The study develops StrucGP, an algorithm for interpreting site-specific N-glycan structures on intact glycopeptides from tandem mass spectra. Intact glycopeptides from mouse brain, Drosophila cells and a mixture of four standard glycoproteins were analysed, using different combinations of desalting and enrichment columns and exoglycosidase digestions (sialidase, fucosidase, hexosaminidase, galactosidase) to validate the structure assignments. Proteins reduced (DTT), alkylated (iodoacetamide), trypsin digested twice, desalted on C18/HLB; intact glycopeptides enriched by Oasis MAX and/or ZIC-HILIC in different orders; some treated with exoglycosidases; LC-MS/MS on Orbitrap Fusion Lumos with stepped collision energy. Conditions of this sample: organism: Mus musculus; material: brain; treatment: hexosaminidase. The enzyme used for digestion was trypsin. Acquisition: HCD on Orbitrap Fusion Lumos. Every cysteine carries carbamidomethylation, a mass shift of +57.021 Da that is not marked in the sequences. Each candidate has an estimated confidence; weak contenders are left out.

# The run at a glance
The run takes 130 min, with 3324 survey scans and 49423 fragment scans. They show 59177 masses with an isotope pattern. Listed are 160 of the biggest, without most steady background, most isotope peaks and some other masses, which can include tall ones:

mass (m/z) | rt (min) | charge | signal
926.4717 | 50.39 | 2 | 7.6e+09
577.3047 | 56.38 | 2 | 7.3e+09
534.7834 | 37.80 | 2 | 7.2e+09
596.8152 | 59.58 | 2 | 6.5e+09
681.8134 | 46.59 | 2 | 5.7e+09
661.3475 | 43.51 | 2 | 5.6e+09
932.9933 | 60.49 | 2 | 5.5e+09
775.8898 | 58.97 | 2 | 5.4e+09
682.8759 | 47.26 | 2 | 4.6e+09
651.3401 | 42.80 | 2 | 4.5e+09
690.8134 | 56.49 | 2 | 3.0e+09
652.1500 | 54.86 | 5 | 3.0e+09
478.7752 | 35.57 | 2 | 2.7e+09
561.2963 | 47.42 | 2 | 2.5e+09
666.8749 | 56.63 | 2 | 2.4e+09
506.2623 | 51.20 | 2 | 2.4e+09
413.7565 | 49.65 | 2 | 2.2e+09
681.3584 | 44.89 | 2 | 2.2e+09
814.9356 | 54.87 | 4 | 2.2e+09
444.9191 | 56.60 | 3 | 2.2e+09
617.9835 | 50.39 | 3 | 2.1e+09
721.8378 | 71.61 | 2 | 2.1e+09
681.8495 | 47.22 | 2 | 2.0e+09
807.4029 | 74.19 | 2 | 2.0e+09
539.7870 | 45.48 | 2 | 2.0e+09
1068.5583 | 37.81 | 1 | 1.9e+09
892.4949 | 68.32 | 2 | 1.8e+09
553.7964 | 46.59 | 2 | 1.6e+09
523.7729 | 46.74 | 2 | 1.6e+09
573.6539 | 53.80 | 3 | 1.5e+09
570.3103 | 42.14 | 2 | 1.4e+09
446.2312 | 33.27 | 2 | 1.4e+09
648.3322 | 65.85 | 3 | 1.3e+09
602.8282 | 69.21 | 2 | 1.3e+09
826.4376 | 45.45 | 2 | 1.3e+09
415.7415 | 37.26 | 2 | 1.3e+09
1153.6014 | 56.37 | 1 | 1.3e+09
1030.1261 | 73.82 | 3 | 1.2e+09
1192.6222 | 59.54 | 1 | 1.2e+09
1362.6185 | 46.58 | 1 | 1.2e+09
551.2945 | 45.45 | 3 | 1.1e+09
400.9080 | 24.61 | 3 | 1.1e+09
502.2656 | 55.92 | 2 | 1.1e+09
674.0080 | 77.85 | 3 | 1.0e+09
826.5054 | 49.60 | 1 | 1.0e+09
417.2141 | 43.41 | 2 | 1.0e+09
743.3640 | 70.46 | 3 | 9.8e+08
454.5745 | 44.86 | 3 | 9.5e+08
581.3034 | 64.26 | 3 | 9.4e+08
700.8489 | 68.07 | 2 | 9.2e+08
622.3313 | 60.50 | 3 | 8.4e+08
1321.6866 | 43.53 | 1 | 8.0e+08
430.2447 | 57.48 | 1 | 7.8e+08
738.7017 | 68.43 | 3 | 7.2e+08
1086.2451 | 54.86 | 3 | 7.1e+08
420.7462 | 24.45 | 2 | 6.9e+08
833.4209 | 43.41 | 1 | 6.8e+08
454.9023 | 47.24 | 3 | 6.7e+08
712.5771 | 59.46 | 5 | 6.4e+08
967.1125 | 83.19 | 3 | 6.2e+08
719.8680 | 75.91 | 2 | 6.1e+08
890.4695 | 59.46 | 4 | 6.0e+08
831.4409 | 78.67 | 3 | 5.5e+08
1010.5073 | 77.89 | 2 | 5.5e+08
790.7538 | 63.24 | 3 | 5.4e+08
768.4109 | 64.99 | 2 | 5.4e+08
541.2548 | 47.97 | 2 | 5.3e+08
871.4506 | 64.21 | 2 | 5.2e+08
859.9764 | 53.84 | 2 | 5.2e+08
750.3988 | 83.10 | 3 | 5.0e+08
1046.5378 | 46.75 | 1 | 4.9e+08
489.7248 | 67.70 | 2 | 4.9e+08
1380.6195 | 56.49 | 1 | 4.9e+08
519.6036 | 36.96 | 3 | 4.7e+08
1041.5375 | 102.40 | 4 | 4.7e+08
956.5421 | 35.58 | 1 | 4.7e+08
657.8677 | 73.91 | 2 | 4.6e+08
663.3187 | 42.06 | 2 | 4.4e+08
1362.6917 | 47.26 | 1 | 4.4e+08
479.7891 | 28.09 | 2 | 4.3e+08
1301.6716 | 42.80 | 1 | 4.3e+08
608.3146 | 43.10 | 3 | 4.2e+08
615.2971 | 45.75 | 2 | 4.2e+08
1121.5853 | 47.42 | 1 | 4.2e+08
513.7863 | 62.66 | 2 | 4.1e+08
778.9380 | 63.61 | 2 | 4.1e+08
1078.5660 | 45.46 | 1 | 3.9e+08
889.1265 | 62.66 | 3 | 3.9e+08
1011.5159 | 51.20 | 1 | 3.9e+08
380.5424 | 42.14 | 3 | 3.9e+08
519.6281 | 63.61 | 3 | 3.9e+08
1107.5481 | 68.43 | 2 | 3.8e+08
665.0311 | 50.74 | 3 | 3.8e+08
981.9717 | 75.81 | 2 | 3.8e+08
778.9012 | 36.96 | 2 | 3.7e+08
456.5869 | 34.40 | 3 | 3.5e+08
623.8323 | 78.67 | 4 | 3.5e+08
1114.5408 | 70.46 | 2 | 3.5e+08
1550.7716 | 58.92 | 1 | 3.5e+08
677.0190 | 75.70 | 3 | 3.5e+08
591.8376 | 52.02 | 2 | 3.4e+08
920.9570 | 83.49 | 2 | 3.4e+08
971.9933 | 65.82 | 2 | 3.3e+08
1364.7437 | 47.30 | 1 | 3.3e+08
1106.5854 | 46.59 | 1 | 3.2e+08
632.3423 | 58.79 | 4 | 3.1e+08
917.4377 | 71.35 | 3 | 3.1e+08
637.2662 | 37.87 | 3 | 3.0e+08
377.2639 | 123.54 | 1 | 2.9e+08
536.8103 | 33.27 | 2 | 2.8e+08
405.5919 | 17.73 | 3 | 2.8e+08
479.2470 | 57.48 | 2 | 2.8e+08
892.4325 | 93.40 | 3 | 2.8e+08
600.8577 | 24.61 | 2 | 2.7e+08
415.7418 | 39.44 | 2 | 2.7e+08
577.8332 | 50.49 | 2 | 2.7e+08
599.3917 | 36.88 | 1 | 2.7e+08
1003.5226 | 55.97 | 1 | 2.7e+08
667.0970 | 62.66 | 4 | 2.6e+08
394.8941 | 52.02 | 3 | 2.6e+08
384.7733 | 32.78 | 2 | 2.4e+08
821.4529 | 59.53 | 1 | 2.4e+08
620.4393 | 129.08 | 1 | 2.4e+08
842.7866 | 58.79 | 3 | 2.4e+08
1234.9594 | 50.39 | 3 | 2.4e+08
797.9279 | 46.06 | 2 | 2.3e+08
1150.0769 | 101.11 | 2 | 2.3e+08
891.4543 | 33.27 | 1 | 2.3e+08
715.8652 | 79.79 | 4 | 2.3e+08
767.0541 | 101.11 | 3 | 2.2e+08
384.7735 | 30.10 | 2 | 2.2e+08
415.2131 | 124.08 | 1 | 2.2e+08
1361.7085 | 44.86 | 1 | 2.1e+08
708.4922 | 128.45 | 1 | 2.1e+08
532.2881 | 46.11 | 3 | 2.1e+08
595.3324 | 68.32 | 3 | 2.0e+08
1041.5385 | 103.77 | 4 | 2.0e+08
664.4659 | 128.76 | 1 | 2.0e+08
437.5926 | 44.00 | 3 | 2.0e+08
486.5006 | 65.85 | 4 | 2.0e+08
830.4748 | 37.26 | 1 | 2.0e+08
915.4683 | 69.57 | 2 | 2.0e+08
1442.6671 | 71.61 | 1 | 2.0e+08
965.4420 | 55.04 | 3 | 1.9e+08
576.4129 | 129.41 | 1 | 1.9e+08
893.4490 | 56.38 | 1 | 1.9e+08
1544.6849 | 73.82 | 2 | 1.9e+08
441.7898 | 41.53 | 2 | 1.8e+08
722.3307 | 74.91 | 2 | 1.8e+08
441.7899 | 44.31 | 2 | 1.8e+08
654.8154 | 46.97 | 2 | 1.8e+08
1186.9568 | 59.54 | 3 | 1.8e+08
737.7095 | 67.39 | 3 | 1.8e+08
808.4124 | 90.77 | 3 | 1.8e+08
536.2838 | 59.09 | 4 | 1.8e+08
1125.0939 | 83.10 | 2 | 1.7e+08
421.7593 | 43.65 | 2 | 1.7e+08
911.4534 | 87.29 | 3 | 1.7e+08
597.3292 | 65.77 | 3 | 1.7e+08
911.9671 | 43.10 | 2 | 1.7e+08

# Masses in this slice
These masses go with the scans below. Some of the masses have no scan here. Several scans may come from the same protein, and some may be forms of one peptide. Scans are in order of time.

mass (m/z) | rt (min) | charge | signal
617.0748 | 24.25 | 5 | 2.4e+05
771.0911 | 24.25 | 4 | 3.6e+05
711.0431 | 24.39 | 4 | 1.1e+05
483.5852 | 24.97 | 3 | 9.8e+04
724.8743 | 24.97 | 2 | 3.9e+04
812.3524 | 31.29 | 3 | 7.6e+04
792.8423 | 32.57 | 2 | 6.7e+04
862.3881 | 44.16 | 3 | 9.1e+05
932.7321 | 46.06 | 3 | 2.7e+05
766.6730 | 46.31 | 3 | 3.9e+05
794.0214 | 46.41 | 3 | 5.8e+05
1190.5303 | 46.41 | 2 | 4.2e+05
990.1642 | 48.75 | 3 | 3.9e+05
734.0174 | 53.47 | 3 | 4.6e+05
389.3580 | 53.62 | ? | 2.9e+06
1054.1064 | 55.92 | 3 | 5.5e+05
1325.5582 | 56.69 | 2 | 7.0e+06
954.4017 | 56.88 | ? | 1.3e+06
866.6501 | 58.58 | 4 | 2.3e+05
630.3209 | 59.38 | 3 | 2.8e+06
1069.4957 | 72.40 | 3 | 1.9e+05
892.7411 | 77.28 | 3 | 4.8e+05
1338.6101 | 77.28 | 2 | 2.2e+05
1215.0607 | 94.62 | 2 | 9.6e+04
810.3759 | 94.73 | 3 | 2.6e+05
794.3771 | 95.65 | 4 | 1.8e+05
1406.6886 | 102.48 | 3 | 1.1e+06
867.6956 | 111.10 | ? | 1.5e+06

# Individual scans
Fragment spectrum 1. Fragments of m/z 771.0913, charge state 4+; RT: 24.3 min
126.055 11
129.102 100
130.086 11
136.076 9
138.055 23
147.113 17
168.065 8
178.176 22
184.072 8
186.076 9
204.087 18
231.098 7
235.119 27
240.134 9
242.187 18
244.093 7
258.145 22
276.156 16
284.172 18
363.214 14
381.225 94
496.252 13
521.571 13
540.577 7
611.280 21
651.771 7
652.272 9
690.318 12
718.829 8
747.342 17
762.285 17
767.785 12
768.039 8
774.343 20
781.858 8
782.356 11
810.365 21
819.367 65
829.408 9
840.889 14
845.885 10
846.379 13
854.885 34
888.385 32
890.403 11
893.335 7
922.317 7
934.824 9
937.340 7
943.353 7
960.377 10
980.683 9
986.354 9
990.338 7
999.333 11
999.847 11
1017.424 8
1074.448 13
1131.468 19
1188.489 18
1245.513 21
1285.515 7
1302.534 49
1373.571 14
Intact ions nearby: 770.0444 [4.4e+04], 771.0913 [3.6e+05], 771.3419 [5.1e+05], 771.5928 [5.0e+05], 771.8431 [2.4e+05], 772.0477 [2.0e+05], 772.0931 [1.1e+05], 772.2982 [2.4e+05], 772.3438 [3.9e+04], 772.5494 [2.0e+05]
Peptide call: LKTENAGDQHGGGGGGGSGAAGGGGGENYDDPHK, secure, 99%
From: Heterogeneous nuclear ribonucleoprotein L (Hnrnpl, Q8R081)
Marked peaks: y1-H2O = 129.102 | y3 = 381.225 | b19^2+ = 819.367 | y13 = 1302.534 | b20^2+ = 854.885 | y7 = 888.385 | PH internal = 235.119 | b19-H2O^2+ = 810.365 | y12 = 1245.513 | y5 = 611.280 | y6 = 774.343 | y10 = 1131.468 | y2 = 284.172 | y11 = 1188.489 | b2 = 242.187 | y1 = 147.113 | b17^2+ = 747.342 | y3-H2O = 363.214 | y14 = 1373.571 | y9 = 1074.448 | y4 = 496.252 | b20-NH3^2+ = 846.379 | b15^2+ = 690.318 | b21^2+ = 890.403 | y1-NH3 = 130.086 | b18-H2O^2+ isotope = 782.356 | b20-H2O^2+ = 845.885 | y13^2+ isotope = 652.272 | imm(Y) = 136.076 | b8 = 829.408 | b18-H2O^2+ = 781.858 | b16^2+ = 718.829 | y8 = 1017.424 | y13^2+ = 651.771 | EN internal = 244.093 | y13-NH3 = 1285.515 | TE internal = 231.098

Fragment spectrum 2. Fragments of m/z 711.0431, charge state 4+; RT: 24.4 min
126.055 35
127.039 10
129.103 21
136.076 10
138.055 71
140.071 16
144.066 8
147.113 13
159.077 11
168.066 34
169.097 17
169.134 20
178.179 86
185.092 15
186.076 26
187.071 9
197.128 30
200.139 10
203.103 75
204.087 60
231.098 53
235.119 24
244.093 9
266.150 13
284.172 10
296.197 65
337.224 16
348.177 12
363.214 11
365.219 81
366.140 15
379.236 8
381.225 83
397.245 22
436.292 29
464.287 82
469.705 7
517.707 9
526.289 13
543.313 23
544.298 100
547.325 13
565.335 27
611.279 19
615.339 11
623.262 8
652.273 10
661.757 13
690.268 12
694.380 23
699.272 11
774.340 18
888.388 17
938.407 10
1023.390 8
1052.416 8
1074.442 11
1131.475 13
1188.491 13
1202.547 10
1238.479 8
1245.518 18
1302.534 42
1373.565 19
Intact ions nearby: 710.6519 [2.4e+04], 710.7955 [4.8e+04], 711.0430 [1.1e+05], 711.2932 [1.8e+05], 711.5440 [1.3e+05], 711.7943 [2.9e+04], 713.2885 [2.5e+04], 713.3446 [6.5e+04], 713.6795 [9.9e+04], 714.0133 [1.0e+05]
Peptide call: TEN(+0.98)AGDQHGGGGGGGSGAAGGGGGENYDDPHK, uncertain, 45%; TENAGDQ(+0.98)HGGGGGGGSGAAGGGGGENYDDPHK, outside chance, 25%; TENAGDQHGGGGGGGSGAAGGGGGENYDDPHK with an M+1 precursor, outside chance, 10%
From: Heterogeneous nuclear ribonucleoprotein L (Hnrnpl, Q8R081), if the peptide is right
Marked peaks, assuming the first: y3 = 381.225 | a2 = 203.103 | b2 = 231.098 | y13 = 1302.534 | y1-H2O = 129.103 | y5 = 611.279 | y14 = 1373.565 | y12 = 1245.518 | y6 = 774.340 | y7 = 888.388 | y10 = 1131.475 | y1 = 147.113 | y11 = 1188.491 | b16-H2O^2+ = 661.757 | b17-H2O^2+ = 690.268 | y3-H2O = 363.214 | b17^2+ = 699.272 | y9 = 1074.442 | imm(Y) = 136.076 | y2 = 284.172 | N(+0.98)AG internal = 244.093 | y12^2+ = 623.262

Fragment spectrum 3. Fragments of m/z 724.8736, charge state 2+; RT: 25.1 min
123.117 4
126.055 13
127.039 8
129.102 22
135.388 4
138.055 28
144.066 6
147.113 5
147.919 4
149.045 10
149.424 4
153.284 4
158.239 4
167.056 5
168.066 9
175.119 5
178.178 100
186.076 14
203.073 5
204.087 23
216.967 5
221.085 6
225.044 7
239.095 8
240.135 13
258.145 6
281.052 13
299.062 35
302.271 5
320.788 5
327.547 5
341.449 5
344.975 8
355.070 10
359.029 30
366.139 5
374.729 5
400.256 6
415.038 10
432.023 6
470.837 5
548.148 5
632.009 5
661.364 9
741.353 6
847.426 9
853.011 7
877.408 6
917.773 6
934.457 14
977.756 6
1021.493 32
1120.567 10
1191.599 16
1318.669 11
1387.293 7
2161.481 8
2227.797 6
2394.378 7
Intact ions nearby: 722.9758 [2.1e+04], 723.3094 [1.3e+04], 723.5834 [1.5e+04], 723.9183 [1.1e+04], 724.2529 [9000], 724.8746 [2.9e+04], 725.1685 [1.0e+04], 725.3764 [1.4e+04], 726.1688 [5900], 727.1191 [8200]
Peptide call: KEAVSSGEGGSVSVR, secure, 99%
From: G protein-regulated inducer of neurite outgrowth 1 (Gprin1, Q3UNH4)
Marked peaks: y11 = 1021.493 | y13 = 1191.599 | y10 = 934.457 | b2-H2O = 240.135 | y12 = 1120.567 | y9 = 847.426 | y7 = 661.364 | b2 = 258.145 | y1 = 175.119

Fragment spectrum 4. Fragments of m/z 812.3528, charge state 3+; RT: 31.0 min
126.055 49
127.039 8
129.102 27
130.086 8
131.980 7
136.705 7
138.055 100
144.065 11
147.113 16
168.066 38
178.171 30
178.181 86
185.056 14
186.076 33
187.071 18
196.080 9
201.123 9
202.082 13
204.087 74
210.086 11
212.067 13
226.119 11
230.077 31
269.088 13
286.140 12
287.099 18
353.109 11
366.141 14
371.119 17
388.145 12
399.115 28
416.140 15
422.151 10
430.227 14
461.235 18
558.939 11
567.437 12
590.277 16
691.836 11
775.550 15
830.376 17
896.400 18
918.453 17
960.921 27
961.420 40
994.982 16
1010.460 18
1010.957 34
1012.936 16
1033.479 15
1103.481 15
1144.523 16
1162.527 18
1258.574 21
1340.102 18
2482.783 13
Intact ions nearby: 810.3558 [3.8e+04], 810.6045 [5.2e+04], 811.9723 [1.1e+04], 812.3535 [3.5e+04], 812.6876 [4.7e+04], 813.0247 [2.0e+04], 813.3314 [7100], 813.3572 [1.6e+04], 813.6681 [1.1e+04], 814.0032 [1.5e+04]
Peptide call: DNGEVEDQEEKEDAEKENAEK, secure, 99%
From: SRSF protein kinase 2 (Srpk2, O54781)
Marked peaks: y16^2+ isotope = 961.420 | y17^2+ isotope = 1010.957 | b2 = 230.077 | b4-NH3 = 399.115 | y16^2+ = 960.921 | y1-H2O = 129.102 | y17^2+ = 1010.460 | b3 = 287.099 | y15^2+ = 896.400 | y4 = 461.235 | y10 = 1162.527 | y8 = 918.453 | y5 = 590.277 | y1 = 147.113 | y10-H2O = 1144.523 | y19^2+ = 1103.481 | y9 = 1033.479 | b4 = 416.140 | b2-H2O = 212.067 | a2 = 202.082 | b3-H2O = 269.088 | a4 = 388.145 | GEV internal = 286.140 | y1-NH3 = 130.086

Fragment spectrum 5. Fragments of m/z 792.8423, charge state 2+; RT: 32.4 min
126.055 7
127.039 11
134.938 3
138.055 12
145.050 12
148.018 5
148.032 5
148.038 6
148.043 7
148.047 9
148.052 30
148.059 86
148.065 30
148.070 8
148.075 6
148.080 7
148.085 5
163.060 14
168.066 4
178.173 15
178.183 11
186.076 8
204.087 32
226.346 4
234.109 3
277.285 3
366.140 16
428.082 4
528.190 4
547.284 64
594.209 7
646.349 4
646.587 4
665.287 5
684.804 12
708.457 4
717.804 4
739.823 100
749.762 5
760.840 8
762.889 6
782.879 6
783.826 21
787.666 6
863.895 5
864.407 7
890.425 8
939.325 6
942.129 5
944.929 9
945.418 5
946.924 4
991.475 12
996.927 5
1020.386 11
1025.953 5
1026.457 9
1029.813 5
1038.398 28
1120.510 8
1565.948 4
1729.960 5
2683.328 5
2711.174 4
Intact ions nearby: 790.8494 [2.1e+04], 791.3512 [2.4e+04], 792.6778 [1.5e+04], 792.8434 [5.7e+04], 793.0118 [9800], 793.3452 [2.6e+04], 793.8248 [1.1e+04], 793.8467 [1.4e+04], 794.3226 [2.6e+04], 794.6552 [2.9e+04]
Peptide call: SETM(+15.99)ETEDVPTSSR, probable, 90%
From: Transferrin receptor protein 1 (Tfrc, Q62351)
Marked peaks: y5 = 547.284 | b9 = 1038.398 | p-H2O^2+ = 783.826 | y9 = 991.475 | y12^2+ = 684.804 | b9-H2O = 1020.386 | y10 = 1120.510 | y8 = 890.425 | p-CH4SO^2+ = 760.840 | b5 = 594.209 | b8 = 939.325 | y6 = 646.349

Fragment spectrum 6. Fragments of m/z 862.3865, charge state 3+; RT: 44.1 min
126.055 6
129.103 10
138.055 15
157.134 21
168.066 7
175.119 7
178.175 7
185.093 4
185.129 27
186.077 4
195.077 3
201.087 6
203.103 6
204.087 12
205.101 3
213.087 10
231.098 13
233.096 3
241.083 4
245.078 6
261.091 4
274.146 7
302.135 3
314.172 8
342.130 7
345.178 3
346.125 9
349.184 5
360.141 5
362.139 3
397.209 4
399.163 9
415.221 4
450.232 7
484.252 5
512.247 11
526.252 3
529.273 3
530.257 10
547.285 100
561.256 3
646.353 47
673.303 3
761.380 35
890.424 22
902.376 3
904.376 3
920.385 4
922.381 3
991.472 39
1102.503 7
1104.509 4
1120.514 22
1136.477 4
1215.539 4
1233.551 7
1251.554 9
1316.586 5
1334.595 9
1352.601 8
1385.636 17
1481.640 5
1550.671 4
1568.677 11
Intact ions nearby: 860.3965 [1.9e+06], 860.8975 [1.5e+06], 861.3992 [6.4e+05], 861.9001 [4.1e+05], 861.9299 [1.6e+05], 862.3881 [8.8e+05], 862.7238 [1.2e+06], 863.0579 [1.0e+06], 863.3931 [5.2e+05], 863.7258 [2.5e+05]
Relative to scan 5, the neutral mass is about 1000.47 Da heavier. Recurring here: that scan's y5, y6, y8, y9 and y10.
Peptide call: LAETEETDKSETMETEDVPTSSR, secure, 99%
From: Transferrin receptor protein 1 (Tfrc, Q62351)
Marked peaks: y5 = 547.285 | y6 = 646.353 | y9 = 991.472 | y7 = 761.380 | b2 = 185.129 | y8 = 890.424 | y10 = 1120.514 | a2 = 157.134 | ET internal = 231.098 | y14 = 1568.677 | ET-H2O internal = 213.087 | y5-NH3 = 530.257 | y11 = 1251.554 | b12 = 1334.595 | ETD internal = 346.125 | b3 = 314.172 | y12 = 1352.601 | y1 = 175.119 | y4 = 450.232 | b11 = 1233.551 | y10-H2O = 1102.503 | y5^2+ = 274.146 | ETE-H2O internal = 342.130 | ET-CO internal = 203.103 | AE internal = 201.087 | ED internal = 245.078 | y3 = 349.184 | b12-H2O = 1316.586 | ETE internal = 360.141 | y13 = 1481.640 | b4 = 415.221 | b11-H2O = 1215.539 | b4-H2O = 397.209 | b10 = 1104.509 | ME internal = 261.091 | y14-H2O = 1550.671 | b6 = 673.303 | y5-H2O = 529.273 | ETM internal = 362.139 | b16-NH3^2+ = 904.376 | b5-H2O = 526.252 | AET internal = 302.135 | TM-CO internal = 205.101 | TDK internal = 345.178 | TM internal = 233.096

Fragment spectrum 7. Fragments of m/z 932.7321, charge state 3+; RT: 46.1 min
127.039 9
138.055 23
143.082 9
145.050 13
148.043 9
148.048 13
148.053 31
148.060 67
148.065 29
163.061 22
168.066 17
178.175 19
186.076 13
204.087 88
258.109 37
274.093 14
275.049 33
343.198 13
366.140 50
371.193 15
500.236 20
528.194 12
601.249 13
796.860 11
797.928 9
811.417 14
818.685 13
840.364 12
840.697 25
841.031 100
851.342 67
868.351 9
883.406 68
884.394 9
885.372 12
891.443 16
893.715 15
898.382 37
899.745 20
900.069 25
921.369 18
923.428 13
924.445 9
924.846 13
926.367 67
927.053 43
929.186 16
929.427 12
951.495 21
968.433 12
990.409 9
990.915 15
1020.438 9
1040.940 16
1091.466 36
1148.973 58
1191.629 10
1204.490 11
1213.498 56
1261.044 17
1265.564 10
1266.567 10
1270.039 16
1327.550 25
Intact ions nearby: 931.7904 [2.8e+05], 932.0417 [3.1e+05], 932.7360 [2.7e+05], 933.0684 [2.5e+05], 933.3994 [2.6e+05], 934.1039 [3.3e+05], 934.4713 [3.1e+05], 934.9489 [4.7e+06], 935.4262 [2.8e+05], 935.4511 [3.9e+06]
Peptide call: AADLEDTTEEETAKDN(+0.98)GEVEDQEEK, uncertain, 60%; AADLEDTTEEETAKDNGEVEDQ(+0.98)EEK, outside chance, 10%
From: SRSF protein kinase 2 (Srpk2, O54781), if the peptide is right
Marked peaks, assuming the first: y20^2+ = 1148.973 | y21^2+ = 1213.498 | p-NH3^3+ = 927.053 | b3 = 258.109 | y19^2+ = 1091.466 | y23^2+ = 1327.550 | b5 = 500.236 | y22-H2O^2+ = 1261.044 | y18^2+ = 1040.940 | y22^2+ = 1270.039 | b4 = 371.193 | y17^2+ isotope = 990.915 | a4 = 343.198 | y23^3+ = 885.372 | b11 = 1204.490 | b2 = 143.082 | y17^2+ = 990.409

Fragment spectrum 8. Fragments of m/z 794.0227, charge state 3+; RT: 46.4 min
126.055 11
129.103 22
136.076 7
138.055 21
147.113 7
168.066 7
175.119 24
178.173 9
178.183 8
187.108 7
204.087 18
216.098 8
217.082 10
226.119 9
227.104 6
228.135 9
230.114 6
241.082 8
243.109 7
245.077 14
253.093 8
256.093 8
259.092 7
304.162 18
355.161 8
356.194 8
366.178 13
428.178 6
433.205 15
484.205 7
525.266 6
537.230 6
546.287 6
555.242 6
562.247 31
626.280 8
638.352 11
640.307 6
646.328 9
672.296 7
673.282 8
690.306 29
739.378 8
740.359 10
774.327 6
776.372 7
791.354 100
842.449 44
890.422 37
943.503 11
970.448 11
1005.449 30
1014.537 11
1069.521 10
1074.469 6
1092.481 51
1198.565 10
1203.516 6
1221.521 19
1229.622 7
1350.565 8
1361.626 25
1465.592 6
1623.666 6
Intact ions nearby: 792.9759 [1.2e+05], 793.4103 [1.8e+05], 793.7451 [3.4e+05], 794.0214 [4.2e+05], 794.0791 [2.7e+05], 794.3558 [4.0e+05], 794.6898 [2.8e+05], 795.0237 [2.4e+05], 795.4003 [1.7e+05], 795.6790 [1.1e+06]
Peptide call: LNQSGASVGTDEESDVTQEEER, secure, 99%
From: E3 SUMO-protein ligase RanBP2 (Ranbp2, Q9ERU9)
Marked peaks: y6 = 791.354 | y9 = 1092.481 | y7 = 890.422 | y4 = 562.247 | y8 = 1005.449 | y5 = 690.306 | y1 = 175.119 | y10 = 1221.521 | y2 = 304.162 | y3 = 433.205 | DE internal = 245.077 | TD internal = 217.082 | b8-NH3 = 740.359 | b2 = 228.135 | QS internal = 216.098 | EE-H2O internal = 241.082 | y11 = 1350.565 | b3 = 356.194 | y5-NH3 = 673.282 | b8-H2O = 739.378 | EE internal = 259.092 | y5-H2O = 672.296 | SV internal = 187.108 | NQ internal = 243.109 | y9-H2O = 1074.469 | b7-H2O = 640.307 | y14 = 1623.666 | y6-NH3 = 774.327 | TQ internal = 230.114 | y12 = 1465.592 | y10-H2O = 1203.516
Probably mixed in: LPSPTAAPQQSASQATPVTQGQGR (3+), giving b7 = 638.352 | y6 = 646.328 | y8 = 842.449 | y9 = 943.503 | y10 = 1014.537 | y12 = 1229.622

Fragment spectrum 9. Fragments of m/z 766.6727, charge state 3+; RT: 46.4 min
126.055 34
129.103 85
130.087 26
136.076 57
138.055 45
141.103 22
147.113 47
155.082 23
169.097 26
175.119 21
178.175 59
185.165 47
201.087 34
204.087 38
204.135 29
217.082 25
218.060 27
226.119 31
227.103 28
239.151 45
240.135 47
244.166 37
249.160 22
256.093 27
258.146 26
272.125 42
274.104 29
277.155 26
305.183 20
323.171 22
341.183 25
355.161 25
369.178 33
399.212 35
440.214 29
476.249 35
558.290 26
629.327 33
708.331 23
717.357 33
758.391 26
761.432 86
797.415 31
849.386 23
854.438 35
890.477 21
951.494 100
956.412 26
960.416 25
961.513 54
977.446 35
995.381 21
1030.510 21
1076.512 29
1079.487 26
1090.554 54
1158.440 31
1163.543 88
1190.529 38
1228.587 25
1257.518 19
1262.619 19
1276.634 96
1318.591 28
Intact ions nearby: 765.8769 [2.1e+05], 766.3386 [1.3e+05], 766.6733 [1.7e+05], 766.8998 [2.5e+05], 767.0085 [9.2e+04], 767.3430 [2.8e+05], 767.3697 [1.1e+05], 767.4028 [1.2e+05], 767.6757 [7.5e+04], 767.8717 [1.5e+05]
Peptide call: EGSLAEADHTAHEEMEANATGK, probable, 90%
From: SAFB-like transcription modulator (Sltm, Q8CH25)
Marked peaks: y1-H2O = 129.103 | y1 = 147.113 | b4-H2O = 369.178 | b3 = 274.104 | b5-H2O = 440.214 | y2 = 204.135 | b3-H2O = 256.093 | y18^2+ = 956.412 | y1-NH3 = 130.087 | y3 = 305.183

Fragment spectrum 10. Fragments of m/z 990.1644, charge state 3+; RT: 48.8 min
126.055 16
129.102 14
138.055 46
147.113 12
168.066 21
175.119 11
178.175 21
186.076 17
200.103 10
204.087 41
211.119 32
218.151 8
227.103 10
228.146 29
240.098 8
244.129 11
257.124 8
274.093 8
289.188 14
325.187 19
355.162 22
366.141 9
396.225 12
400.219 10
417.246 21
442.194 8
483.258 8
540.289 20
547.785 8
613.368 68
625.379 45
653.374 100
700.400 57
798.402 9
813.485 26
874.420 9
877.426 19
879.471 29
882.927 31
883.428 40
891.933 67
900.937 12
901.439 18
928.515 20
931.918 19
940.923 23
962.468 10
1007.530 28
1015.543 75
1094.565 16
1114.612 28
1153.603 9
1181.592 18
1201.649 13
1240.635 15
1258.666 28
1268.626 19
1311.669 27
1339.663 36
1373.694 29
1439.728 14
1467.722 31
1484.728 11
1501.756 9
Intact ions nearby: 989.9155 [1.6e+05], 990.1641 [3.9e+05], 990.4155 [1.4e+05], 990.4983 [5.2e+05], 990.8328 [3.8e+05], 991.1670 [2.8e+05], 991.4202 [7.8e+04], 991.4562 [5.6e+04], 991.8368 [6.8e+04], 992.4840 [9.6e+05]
Peptide call: ARPSQLPEQSSSAQQNGSVSDISPVQAAK with an M+1 precursor, probable, 90%
Marked peaks: b6 = 653.374 | y10 = 1015.543 | y6 = 613.368 | y7 = 700.400 | a6 = 625.379 | b13 = 1339.663 | b2-NH3 = 211.119 | b14 = 1467.722 | b2 = 228.146 | b8 = 879.471 | b9 = 1007.530 | y11 = 1114.612 | y13 = 1258.666 | a13 = 1311.669 | y8 = 813.485 | PEQ internal = 355.162 | y4 = 417.246 | b5 = 540.289 | y9 = 928.515 | b12 = 1268.626 | PVQ internal = 325.187 | b11 = 1181.592 | b10 = 1094.565 | a12 = 1240.635 | y28-H2O^2+ = 1439.728 | y3 = 289.188 | y1-H2O = 129.102 | y12 = 1201.649 | y1 = 147.113 | PVQA internal = 396.225 | GSV internal = 244.129 | y4-NH3 = 400.219 | AQ internal = 200.103 | PE internal = 227.103 | a11 = 1153.603 | b10^2+ = 547.785 | PEQS internal = 442.194 | y2 = 218.151 | QQ internal = 257.124

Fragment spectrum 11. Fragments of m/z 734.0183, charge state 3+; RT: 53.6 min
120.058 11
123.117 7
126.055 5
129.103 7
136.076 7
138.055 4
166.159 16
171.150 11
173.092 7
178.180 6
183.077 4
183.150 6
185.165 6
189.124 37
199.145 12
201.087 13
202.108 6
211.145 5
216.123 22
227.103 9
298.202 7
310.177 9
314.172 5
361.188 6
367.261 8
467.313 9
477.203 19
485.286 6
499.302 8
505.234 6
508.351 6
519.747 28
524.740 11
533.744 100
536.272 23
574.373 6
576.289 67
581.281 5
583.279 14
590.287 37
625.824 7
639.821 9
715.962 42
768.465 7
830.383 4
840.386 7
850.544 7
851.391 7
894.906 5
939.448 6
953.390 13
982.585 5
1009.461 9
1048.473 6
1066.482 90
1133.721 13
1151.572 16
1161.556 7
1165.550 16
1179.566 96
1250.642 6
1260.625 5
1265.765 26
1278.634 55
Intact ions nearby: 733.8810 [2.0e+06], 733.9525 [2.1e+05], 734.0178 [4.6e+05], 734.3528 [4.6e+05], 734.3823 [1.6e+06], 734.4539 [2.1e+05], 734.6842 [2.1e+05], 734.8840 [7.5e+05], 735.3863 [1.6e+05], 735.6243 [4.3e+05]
Peptide call: EAIVESDSEAENYKVPEYK, uncertain, 60%
From: Intermembrane lipid transfer protein VPS13A (Vps13a, Q5H8C4), if the peptide is right
Marked peaks: y9-H2O^2+ = 576.289 | y4 = 536.272 | y9-H2O = 1151.572 | b2 = 201.087 | y2 = 310.177 | y1-H2O = 129.103 | a2 = 173.092 | imm(Y) = 136.076 | b3 = 314.172 | b2-H2O = 183.077

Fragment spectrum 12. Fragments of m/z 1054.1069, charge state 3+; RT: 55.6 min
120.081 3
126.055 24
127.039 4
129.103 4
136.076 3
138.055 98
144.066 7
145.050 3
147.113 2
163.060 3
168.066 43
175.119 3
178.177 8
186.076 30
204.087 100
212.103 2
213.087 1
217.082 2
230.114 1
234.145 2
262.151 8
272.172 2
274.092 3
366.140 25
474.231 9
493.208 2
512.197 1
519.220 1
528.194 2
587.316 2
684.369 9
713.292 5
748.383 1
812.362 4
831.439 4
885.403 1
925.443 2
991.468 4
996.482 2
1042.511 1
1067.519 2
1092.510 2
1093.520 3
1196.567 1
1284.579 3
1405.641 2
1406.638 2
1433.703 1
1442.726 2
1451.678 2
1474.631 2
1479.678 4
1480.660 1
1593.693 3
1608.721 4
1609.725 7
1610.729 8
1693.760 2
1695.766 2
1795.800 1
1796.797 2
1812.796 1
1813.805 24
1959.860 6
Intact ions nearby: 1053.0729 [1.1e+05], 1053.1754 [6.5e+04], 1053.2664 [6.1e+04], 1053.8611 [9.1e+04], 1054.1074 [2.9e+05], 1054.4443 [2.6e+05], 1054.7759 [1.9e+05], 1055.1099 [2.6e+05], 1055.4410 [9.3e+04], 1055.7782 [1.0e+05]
Peptide call: FENQTCFPLPDSR carrying about 1550 Da of N-glycan of unsettled composition, probable, 90%
From: Versican core protein (Vcan, Q62059)
Marked peaks: HexNAc oxonium = 204.087 | HexNAc fragment oxonium = 138.055 | HexNAc-2H2O oxonium = 168.066 | HexNAc-H2O oxonium = 186.076 | HexHexNAc oxonium = 366.140 | Y1 = 1813.805 | y6 = 684.369 | y4 = 474.231 | y2 = 262.151 | Y0 = 1610.729 | HexNAc fragment oxonium = 144.066 | Y1+Fuc = 1959.860 | y7 = 831.439 | y8 = 991.468 | y1 = 175.119 | imm(F) = 120.081 | y9 isotope = 1093.520 | Hex2HexNAc oxonium = 528.194 | y9 = 1092.510 | QT-H2O internal = 212.103 | y5 = 587.316 | HexHexNAcFuc oxonium = 512.197 | QT internal = 230.114 | b4 = 519.220 | PD internal = 213.087

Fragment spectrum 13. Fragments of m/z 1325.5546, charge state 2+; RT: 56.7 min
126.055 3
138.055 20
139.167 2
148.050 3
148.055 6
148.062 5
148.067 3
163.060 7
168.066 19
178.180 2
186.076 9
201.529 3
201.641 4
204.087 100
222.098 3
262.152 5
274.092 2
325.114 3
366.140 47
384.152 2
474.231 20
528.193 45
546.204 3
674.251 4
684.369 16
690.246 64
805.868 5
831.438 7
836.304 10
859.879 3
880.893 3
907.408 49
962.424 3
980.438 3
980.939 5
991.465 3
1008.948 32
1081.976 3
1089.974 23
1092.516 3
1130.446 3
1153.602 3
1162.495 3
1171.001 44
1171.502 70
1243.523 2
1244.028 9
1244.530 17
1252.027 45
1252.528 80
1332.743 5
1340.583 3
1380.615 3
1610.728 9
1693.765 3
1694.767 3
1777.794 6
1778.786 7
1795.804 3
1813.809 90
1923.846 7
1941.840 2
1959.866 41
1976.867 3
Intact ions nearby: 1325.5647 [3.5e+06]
Peptide call: FEN(+1038.38)QTCFPLPDSR with an M+1 precursor, probable, 90%
From: Versican core protein (Vcan, Q62059)
Marked peaks: HexNAc oxonium = 204.087 | Y1 = 1813.809 | Y5^2+ isotope = 1252.528 | Y4^2+ isotope = 1171.502 | Y1^2+ = 907.408 | HexHexNAc oxonium = 366.140 | Hex2HexNAc oxonium = 528.193 | Y5^2+ = 1252.027 | Y4^2+ = 1171.001 | Y1+Fuc = 1959.866 | Y2^2+ = 1008.948 | Y3^2+ = 1089.974 | HexNAc fragment oxonium = 138.055 | y4 = 474.231 | HexNAc-2H2O oxonium = 168.066 | y6 = 684.369 | Y0 = 1610.728 | HexNAc-H2O oxonium = 186.076 | y7 = 831.438 | Y0^2+ = 805.868 | y2 = 262.152 | Y1+Fuc^2+ isotope = 980.939 | y9 = 1092.516 | Y1+Fuc^2+ = 980.438 | y8 = 991.465 | Y2+Fuc^2+ = 1081.976

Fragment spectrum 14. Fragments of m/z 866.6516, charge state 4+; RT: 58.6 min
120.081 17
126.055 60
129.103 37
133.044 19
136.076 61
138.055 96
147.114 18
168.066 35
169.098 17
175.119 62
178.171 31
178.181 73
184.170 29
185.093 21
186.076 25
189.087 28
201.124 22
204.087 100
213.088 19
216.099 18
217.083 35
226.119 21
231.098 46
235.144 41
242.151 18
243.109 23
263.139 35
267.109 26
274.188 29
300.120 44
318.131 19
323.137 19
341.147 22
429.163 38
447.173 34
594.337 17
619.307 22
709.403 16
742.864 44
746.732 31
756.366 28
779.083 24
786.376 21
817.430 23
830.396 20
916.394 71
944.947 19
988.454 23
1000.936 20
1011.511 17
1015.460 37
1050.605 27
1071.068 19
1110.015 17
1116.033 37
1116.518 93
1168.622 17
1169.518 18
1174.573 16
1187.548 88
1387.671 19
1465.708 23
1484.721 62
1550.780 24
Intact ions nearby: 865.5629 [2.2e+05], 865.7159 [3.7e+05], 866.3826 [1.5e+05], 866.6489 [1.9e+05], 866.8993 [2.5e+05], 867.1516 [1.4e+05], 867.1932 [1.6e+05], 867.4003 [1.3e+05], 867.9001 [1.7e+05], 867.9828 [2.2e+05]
Peptide call: SETEISTCGPALNQSTESSPSIATVCHSEEVR, secure, 99%
From: E3 ubiquitin-protein ligase Praja-2 (Pja2, Q80U04)
Marked peaks: y9 = 1116.518 | y10 = 1187.548 | y7 = 916.394 | y1 = 175.119 | y13 = 1484.721 | y13^2+ = 742.864 | b3-H2O = 300.120 | b4-H2O = 429.163 | y8 = 1015.460 | b2 = 217.083 | b4 = 447.173 | y2 = 274.188 | a2 = 189.087 | y6 = 756.366 | y18^2+ = 988.454 | y5 = 619.307 | GPA internal = 226.119 | y14^2+ = 786.376 | imm(C(cam)) = 133.044 | b3 = 318.131 | y17^2+ = 944.947 | y12 = 1387.671

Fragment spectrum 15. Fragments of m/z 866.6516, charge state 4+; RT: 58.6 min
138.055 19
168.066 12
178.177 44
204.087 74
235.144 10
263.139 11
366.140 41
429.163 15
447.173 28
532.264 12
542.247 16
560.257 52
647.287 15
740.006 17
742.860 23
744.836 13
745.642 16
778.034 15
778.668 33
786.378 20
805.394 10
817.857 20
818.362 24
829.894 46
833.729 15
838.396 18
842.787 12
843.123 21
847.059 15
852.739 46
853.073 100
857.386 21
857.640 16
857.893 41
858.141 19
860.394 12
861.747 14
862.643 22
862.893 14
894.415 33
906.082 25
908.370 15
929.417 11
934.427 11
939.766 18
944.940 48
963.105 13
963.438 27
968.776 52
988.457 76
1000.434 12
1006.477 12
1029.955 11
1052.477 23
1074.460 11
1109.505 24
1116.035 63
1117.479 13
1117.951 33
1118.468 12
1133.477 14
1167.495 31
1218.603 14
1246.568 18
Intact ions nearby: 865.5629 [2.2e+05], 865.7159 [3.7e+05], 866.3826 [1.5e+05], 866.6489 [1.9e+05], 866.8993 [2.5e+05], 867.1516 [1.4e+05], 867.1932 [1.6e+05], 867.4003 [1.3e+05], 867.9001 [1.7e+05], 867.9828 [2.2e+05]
The same precursor as scan 14 and at about the same time. Shared peaks include scan 14's b4, y13^2+, y14^2+, y17^2+ and y18^2+.
Peptide call: SETEISTCGPALNQSTESSPSIATVCHSEEVR, secure, 99%
From: E3 ubiquitin-protein ligase Praja-2 (Pja2, Q80U04)
Marked peaks: y24^3+ isotope = 853.073 | y18^2+ = 988.457 | y27^3+ = 968.776 | b5 = 560.257 | y17^2+ = 944.940 | y15^2+ = 829.894 | y24^3+ = 852.739 | y16^2+ = 894.415 | b4 = 447.173 | y25^3+ = 906.082 | y20^2+ = 1109.505 | y19^2+ = 1052.477 | y13^2+ = 742.860 | y14^2+ = 786.378 | b12 = 1246.568 | y26^3+ = 939.766 | y20^3+ = 740.006 | b5-H2O = 542.247 | y23^3+ = 833.729 | b6 = 647.287 | b4-H2O = 429.163 | b8 = 908.370 | b11 = 1133.477 | y28^3+ = 1006.477 | a5 = 532.264

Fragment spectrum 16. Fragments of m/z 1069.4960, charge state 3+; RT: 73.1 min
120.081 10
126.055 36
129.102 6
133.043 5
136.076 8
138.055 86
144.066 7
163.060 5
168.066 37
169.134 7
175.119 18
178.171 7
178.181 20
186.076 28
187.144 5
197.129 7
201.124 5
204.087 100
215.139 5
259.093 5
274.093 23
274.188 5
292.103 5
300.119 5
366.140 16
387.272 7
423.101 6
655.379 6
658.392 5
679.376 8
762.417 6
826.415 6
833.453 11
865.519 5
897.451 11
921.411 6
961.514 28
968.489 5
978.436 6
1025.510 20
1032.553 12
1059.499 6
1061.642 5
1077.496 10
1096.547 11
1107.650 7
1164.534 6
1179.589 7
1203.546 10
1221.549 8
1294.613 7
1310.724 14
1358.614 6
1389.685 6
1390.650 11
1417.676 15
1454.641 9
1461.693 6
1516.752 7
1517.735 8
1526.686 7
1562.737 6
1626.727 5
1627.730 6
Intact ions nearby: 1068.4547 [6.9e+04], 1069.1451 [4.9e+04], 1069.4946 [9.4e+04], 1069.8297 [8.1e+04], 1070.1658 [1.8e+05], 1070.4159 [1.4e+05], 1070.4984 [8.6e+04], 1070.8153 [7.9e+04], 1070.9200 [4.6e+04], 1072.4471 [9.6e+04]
Peptide call: ESTFGYVHGVSGPVVTACDM(+15.99)AGAAM(+15.99)YELVR, secure, 99%
From: V-type proton ATPase catalytic subunit A (Atp6v1a, P50516)
Marked peaks: y9-CH4SO = 961.514 | y9 = 1025.510 | y1 = 175.119 | b14 = 1417.676 | y10-CH4SO = 1032.553 | y10 = 1096.547 | y7-CH4SO = 833.453 | y7 = 897.451 | imm(F) = 120.081 | b10 = 1077.496 | b12-H2O = 1203.546 | y13-CH4SO = 1454.641 | b12 = 1221.549 | y5 = 679.376 | imm(Y) = 136.076 | y12-CH4SO = 1294.613 | y3 = 387.272 | b15 = 1516.752 | y11-CH4SO = 1179.589 | b9 = 978.436 | b11 = 1164.534 | a14 = 1389.685 | b8 = 921.411 | b10-H2O = 1059.499 | y15-CH4SO isotope = 1627.730 | y6-CH4SO = 762.417 | CDM(+15.99) internal = 423.101 | y6 = 826.415 | y12 = 1358.614 | y2 = 274.188 | y15-CH4SO = 1626.727 | y8 = 968.489 | imm(C(cam)) = 133.043 | b3-H2O = 300.119

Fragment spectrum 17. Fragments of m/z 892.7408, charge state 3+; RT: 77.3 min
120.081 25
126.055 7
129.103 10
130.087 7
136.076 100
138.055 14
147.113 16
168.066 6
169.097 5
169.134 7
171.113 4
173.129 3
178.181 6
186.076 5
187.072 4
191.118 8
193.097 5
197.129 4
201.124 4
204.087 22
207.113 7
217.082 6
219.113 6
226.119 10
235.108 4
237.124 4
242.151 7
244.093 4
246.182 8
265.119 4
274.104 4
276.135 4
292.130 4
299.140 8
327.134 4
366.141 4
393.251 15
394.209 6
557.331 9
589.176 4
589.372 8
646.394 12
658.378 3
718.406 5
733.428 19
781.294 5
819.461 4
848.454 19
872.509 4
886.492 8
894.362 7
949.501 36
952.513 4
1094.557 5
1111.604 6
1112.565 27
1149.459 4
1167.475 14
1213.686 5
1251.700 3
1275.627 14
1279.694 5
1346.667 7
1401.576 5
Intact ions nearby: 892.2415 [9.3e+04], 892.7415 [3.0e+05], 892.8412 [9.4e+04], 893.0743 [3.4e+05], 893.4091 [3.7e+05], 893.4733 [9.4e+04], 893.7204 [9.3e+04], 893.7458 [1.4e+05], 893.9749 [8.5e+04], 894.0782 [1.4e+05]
Peptide call: AFGSSGGGCISEGYAYYTDSGPVFVK, secure, 99%
From: Fructosamine-3-kinase (Fn3k, Q9ER35)
Marked peaks: imm(Y) = 136.076 | y9 = 949.501 | y10 = 1112.565 | imm(F) = 120.081 | y7 = 733.428 | y8 = 848.454 | y1 = 147.113 | y3 = 393.251 | b13 = 1167.475 | y11 = 1275.627 | y6 = 646.394 | y1-H2O = 129.103 | y5 = 589.372 | a2 = 191.118 | y2 = 246.182 | YY-CO internal = 299.140 | y1-NH3 = 130.087 | y12 = 1346.667 | YA-CO internal = 207.113 | b2 = 219.113 | SE internal = 217.082 | b15 = 1401.576 | y10-H2O = 1094.557 | b9 = 781.294 | y3^2+ = 197.129 | YT internal = 265.119 | SEG internal = 274.104 | b13-H2O = 1149.459 | EG internal = 187.072 | YA internal = 235.108 | FGS internal = 292.130 | YT-CO internal = 237.124 | b3 = 276.135 | IS internal = 201.124 | YY internal = 327.134 | IS-CO internal = 173.129

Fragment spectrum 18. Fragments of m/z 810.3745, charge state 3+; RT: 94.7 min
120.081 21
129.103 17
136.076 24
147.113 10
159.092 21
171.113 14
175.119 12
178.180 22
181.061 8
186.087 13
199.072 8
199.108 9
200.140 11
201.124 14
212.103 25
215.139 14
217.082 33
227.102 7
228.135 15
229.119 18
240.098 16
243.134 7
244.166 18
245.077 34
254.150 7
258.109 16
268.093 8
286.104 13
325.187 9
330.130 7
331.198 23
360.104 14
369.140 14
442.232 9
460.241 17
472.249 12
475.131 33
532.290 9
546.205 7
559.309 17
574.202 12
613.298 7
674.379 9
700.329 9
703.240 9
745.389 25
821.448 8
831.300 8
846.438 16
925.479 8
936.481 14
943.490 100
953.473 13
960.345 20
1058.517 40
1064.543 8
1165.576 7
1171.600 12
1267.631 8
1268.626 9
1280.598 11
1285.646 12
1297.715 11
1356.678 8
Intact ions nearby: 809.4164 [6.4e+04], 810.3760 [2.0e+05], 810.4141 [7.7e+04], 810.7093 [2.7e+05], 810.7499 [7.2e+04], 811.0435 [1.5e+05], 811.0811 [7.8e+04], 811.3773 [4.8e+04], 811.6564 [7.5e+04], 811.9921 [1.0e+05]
Peptide call: DEDDVEQELANLDPTWVESPK, secure, 99%
From: SRSF protein kinase 2 (Srpk2, O54781)
Marked peaks: y8 = 943.490 | y9 = 1058.517 | b2 = 245.077 | a2 = 217.082 | b4 = 475.131 | y6 = 745.389 | y3 = 331.198 | imm(W) = 159.092 | b8 = 960.345 | y2 = 244.166 | VE internal = 229.119 | y1-H2O = 129.103 | y4 = 460.241 | y5 = 559.309 | y7 = 846.438 | EQ internal = 258.109 | EQ-H2O internal = 240.098 | NL internal = 228.135 | EL-CO internal = 215.139 | PT-CO internal = 171.113 | b3 = 360.104 | VE-CO internal = 201.124 | AN internal = 186.087 | y8^2+ = 472.249 | y11 = 1285.646 | y10 = 1171.600 | b5 = 574.202 | NL-CO internal = 200.140 | y1 = 147.113 | b6 = 703.240 | PT internal = 199.108 | y11-NH3 = 1268.626 | PTWVES internal = 700.329 | y4-H2O = 442.232 | y8-H2O = 925.479 | y11-H2O = 1267.631 | y12 = 1356.678 | b7 = 831.300 | a5 = 546.205 | PTWVE internal = 613.298 | DDV internal = 330.130 | EL internal = 243.134

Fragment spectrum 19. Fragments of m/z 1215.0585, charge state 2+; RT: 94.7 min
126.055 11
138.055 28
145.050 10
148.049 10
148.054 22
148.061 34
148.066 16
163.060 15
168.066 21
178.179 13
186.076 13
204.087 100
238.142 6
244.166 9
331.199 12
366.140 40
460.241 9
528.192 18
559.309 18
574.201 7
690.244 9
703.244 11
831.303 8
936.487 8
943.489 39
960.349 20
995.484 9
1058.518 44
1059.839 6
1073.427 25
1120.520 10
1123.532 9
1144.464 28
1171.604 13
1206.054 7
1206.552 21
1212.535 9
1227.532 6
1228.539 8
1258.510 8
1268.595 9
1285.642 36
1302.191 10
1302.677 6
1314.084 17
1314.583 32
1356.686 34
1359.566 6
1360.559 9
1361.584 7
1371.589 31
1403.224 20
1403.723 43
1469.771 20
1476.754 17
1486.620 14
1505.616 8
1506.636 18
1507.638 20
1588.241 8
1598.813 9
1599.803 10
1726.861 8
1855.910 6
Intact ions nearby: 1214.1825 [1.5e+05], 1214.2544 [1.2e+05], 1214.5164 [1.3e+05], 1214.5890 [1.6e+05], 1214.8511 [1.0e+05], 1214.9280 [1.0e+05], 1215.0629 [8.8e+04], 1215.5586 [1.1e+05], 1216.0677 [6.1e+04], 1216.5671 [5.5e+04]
The same neutral mass as scan 18, at another charge and at about the same time. Shared peaks include that scan's y3, y4, y5, y8, y9, y10, y11 and y12.
Peptide call: DEDDVEQELANLDPTWVESPK, secure, 99%
From: SRSF protein kinase 2 (Srpk2, O54781)
Marked peaks: y9 = 1058.518 | y8 = 943.489 | y11 = 1285.642 | y12 = 1356.686 | b12 = 1371.589 | b10 = 1144.464 | b9 = 1073.427 | p-NH3^2+ = 1206.552 | y13 = 1469.771 | b8 = 960.349 | y5 = 559.309 | b13 = 1486.620 | y10 = 1171.604 | y3 = 331.199 | b6 = 703.244 | y14 isotope = 1599.803 | y4 = 460.241 | y2 = 244.166 | y14 = 1598.813 | b11 = 1258.510 | y15 = 1726.861 | b7 = 831.303 | b5 = 574.201 | p-H2O^2+ = 1206.054 | y16 = 1855.910

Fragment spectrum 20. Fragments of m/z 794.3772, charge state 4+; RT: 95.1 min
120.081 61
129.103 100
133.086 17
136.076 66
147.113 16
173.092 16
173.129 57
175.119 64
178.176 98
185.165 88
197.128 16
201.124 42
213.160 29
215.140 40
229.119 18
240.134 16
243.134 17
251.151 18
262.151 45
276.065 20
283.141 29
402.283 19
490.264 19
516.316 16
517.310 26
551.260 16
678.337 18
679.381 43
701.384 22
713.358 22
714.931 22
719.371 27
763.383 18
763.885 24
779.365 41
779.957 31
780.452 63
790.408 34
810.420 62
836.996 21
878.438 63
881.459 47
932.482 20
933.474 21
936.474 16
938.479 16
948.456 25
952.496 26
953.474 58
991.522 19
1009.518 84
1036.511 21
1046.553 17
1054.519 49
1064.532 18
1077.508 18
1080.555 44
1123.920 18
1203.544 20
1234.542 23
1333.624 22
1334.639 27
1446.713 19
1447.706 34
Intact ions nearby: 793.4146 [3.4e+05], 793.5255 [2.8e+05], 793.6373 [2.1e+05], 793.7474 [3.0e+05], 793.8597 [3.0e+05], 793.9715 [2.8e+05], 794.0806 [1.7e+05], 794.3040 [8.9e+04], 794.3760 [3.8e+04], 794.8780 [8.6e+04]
Relative to scan 16, this peptide measures about 31.99 Da lighter. Recurring here: that scan's b10, y1 and y5.
Peptide call: ESTFGYVHGVSGPVVTACDMAGAAMYELVR, probable, 90%
From: V-type proton ATPase catalytic subunit A (Atp6v1a, P50516)
Marked peaks: y9 = 1009.518 | imm(Y) = 136.076 | y1 = 175.119 | y6 = 810.420 | imm(F) = 120.081 | y7 = 881.459 | y10 = 1080.555 | y5 = 679.381 | y8 = 952.496 | b12-H2O = 1203.544 | b10 = 1077.508 | y4 = 516.316

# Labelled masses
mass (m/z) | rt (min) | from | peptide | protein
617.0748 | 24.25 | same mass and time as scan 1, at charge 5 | LKTENAGDQHGGGGGGGSGAAGGGGGENYDDPHK | Hnrnpl
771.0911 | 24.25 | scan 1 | LKTENAGDQHGGGGGGGSGAAGGGGGENYDDPHK | Hnrnpl
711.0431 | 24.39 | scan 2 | TEN(+0.98)AGDQHGGGGGGGSGAAGGGGGENYDDPHK (only a guess) | Hnrnpl, if the peptide is right
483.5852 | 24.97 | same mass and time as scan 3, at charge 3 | KEAVSSGEGGSVSVR | Gprin1
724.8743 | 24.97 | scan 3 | KEAVSSGEGGSVSVR | Gprin1
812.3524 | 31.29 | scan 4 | DNGEVEDQEEKEDAEKENAEK | Srpk2
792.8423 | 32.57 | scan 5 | SETM(+15.99)ETEDVPTSSR | Tfrc
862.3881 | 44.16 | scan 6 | LAETEETDKSETMETEDVPTSSR | Tfrc
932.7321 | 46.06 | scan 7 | AADLEDTTEEETAKDN(+0.98)GEVEDQEEK (uncertain) | Srpk2, if the peptide is right
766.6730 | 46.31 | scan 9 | EGSLAEADHTAHEEMEANATGK | Sltm
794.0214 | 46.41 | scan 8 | LNQSGASVGTDEESDVTQEEER | Ranbp2
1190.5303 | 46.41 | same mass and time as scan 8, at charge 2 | LNQSGASVGTDEESDVTQEEER | Ranbp2
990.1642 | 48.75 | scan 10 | ARPSQLPEQSSSAQQNGSVSDISPVQAAK with an M+1 precursor | -
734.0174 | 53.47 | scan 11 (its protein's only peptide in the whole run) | EAIVESDSEAENYKVPEYK (uncertain) | Vps13a, if the peptide is right (rests on one peptide)
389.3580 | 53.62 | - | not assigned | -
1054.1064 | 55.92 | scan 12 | FENQTCFPLPDSR with an N-glycan of about 1550 Da, composition not settled | Vcan
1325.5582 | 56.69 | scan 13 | FEN(+1038.38)QTCFPLPDSR with an M+1 precursor | Vcan
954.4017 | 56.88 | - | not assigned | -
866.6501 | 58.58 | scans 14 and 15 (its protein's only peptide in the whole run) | SETEISTCGPALNQSTESSPSIATVCHSEEVR | Pja2 (rests on one peptide)
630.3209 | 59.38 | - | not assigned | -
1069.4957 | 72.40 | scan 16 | ESTFGYVHGVSGPVVTACDM(+15.99)AGAAM(+15.99)YELVR | Atp6v1a
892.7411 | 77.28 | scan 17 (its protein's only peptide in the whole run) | AFGSSGGGCISEGYAYYTDSGPVFVK | Fn3k (rests on one peptide)
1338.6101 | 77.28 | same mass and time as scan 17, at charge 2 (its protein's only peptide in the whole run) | AFGSSGGGCISEGYAYYTDSGPVFVK | Fn3k (rests on one peptide)
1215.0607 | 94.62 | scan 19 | DEDDVEQELANLDPTWVESPK | Srpk2
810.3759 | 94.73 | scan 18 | DEDDVEQELANLDPTWVESPK | Srpk2
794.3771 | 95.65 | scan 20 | ESTFGYVHGVSGPVVTACDMAGAAMYELVR | Atp6v1a
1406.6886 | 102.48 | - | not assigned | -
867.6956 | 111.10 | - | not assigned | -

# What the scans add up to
- Scans 4, 18 and 19: 2 peptides of SRSF protein kinase 2 (Srpk2, O54781). These scans cover residues 339-380 of its 681 residues. Scan 7 may belong here too.
- Scans 5 and 6: 2 peptides of Transferrin receptor protein 1 (Tfrc, Q62351). These scans cover residues 101-123 of its 763 residues.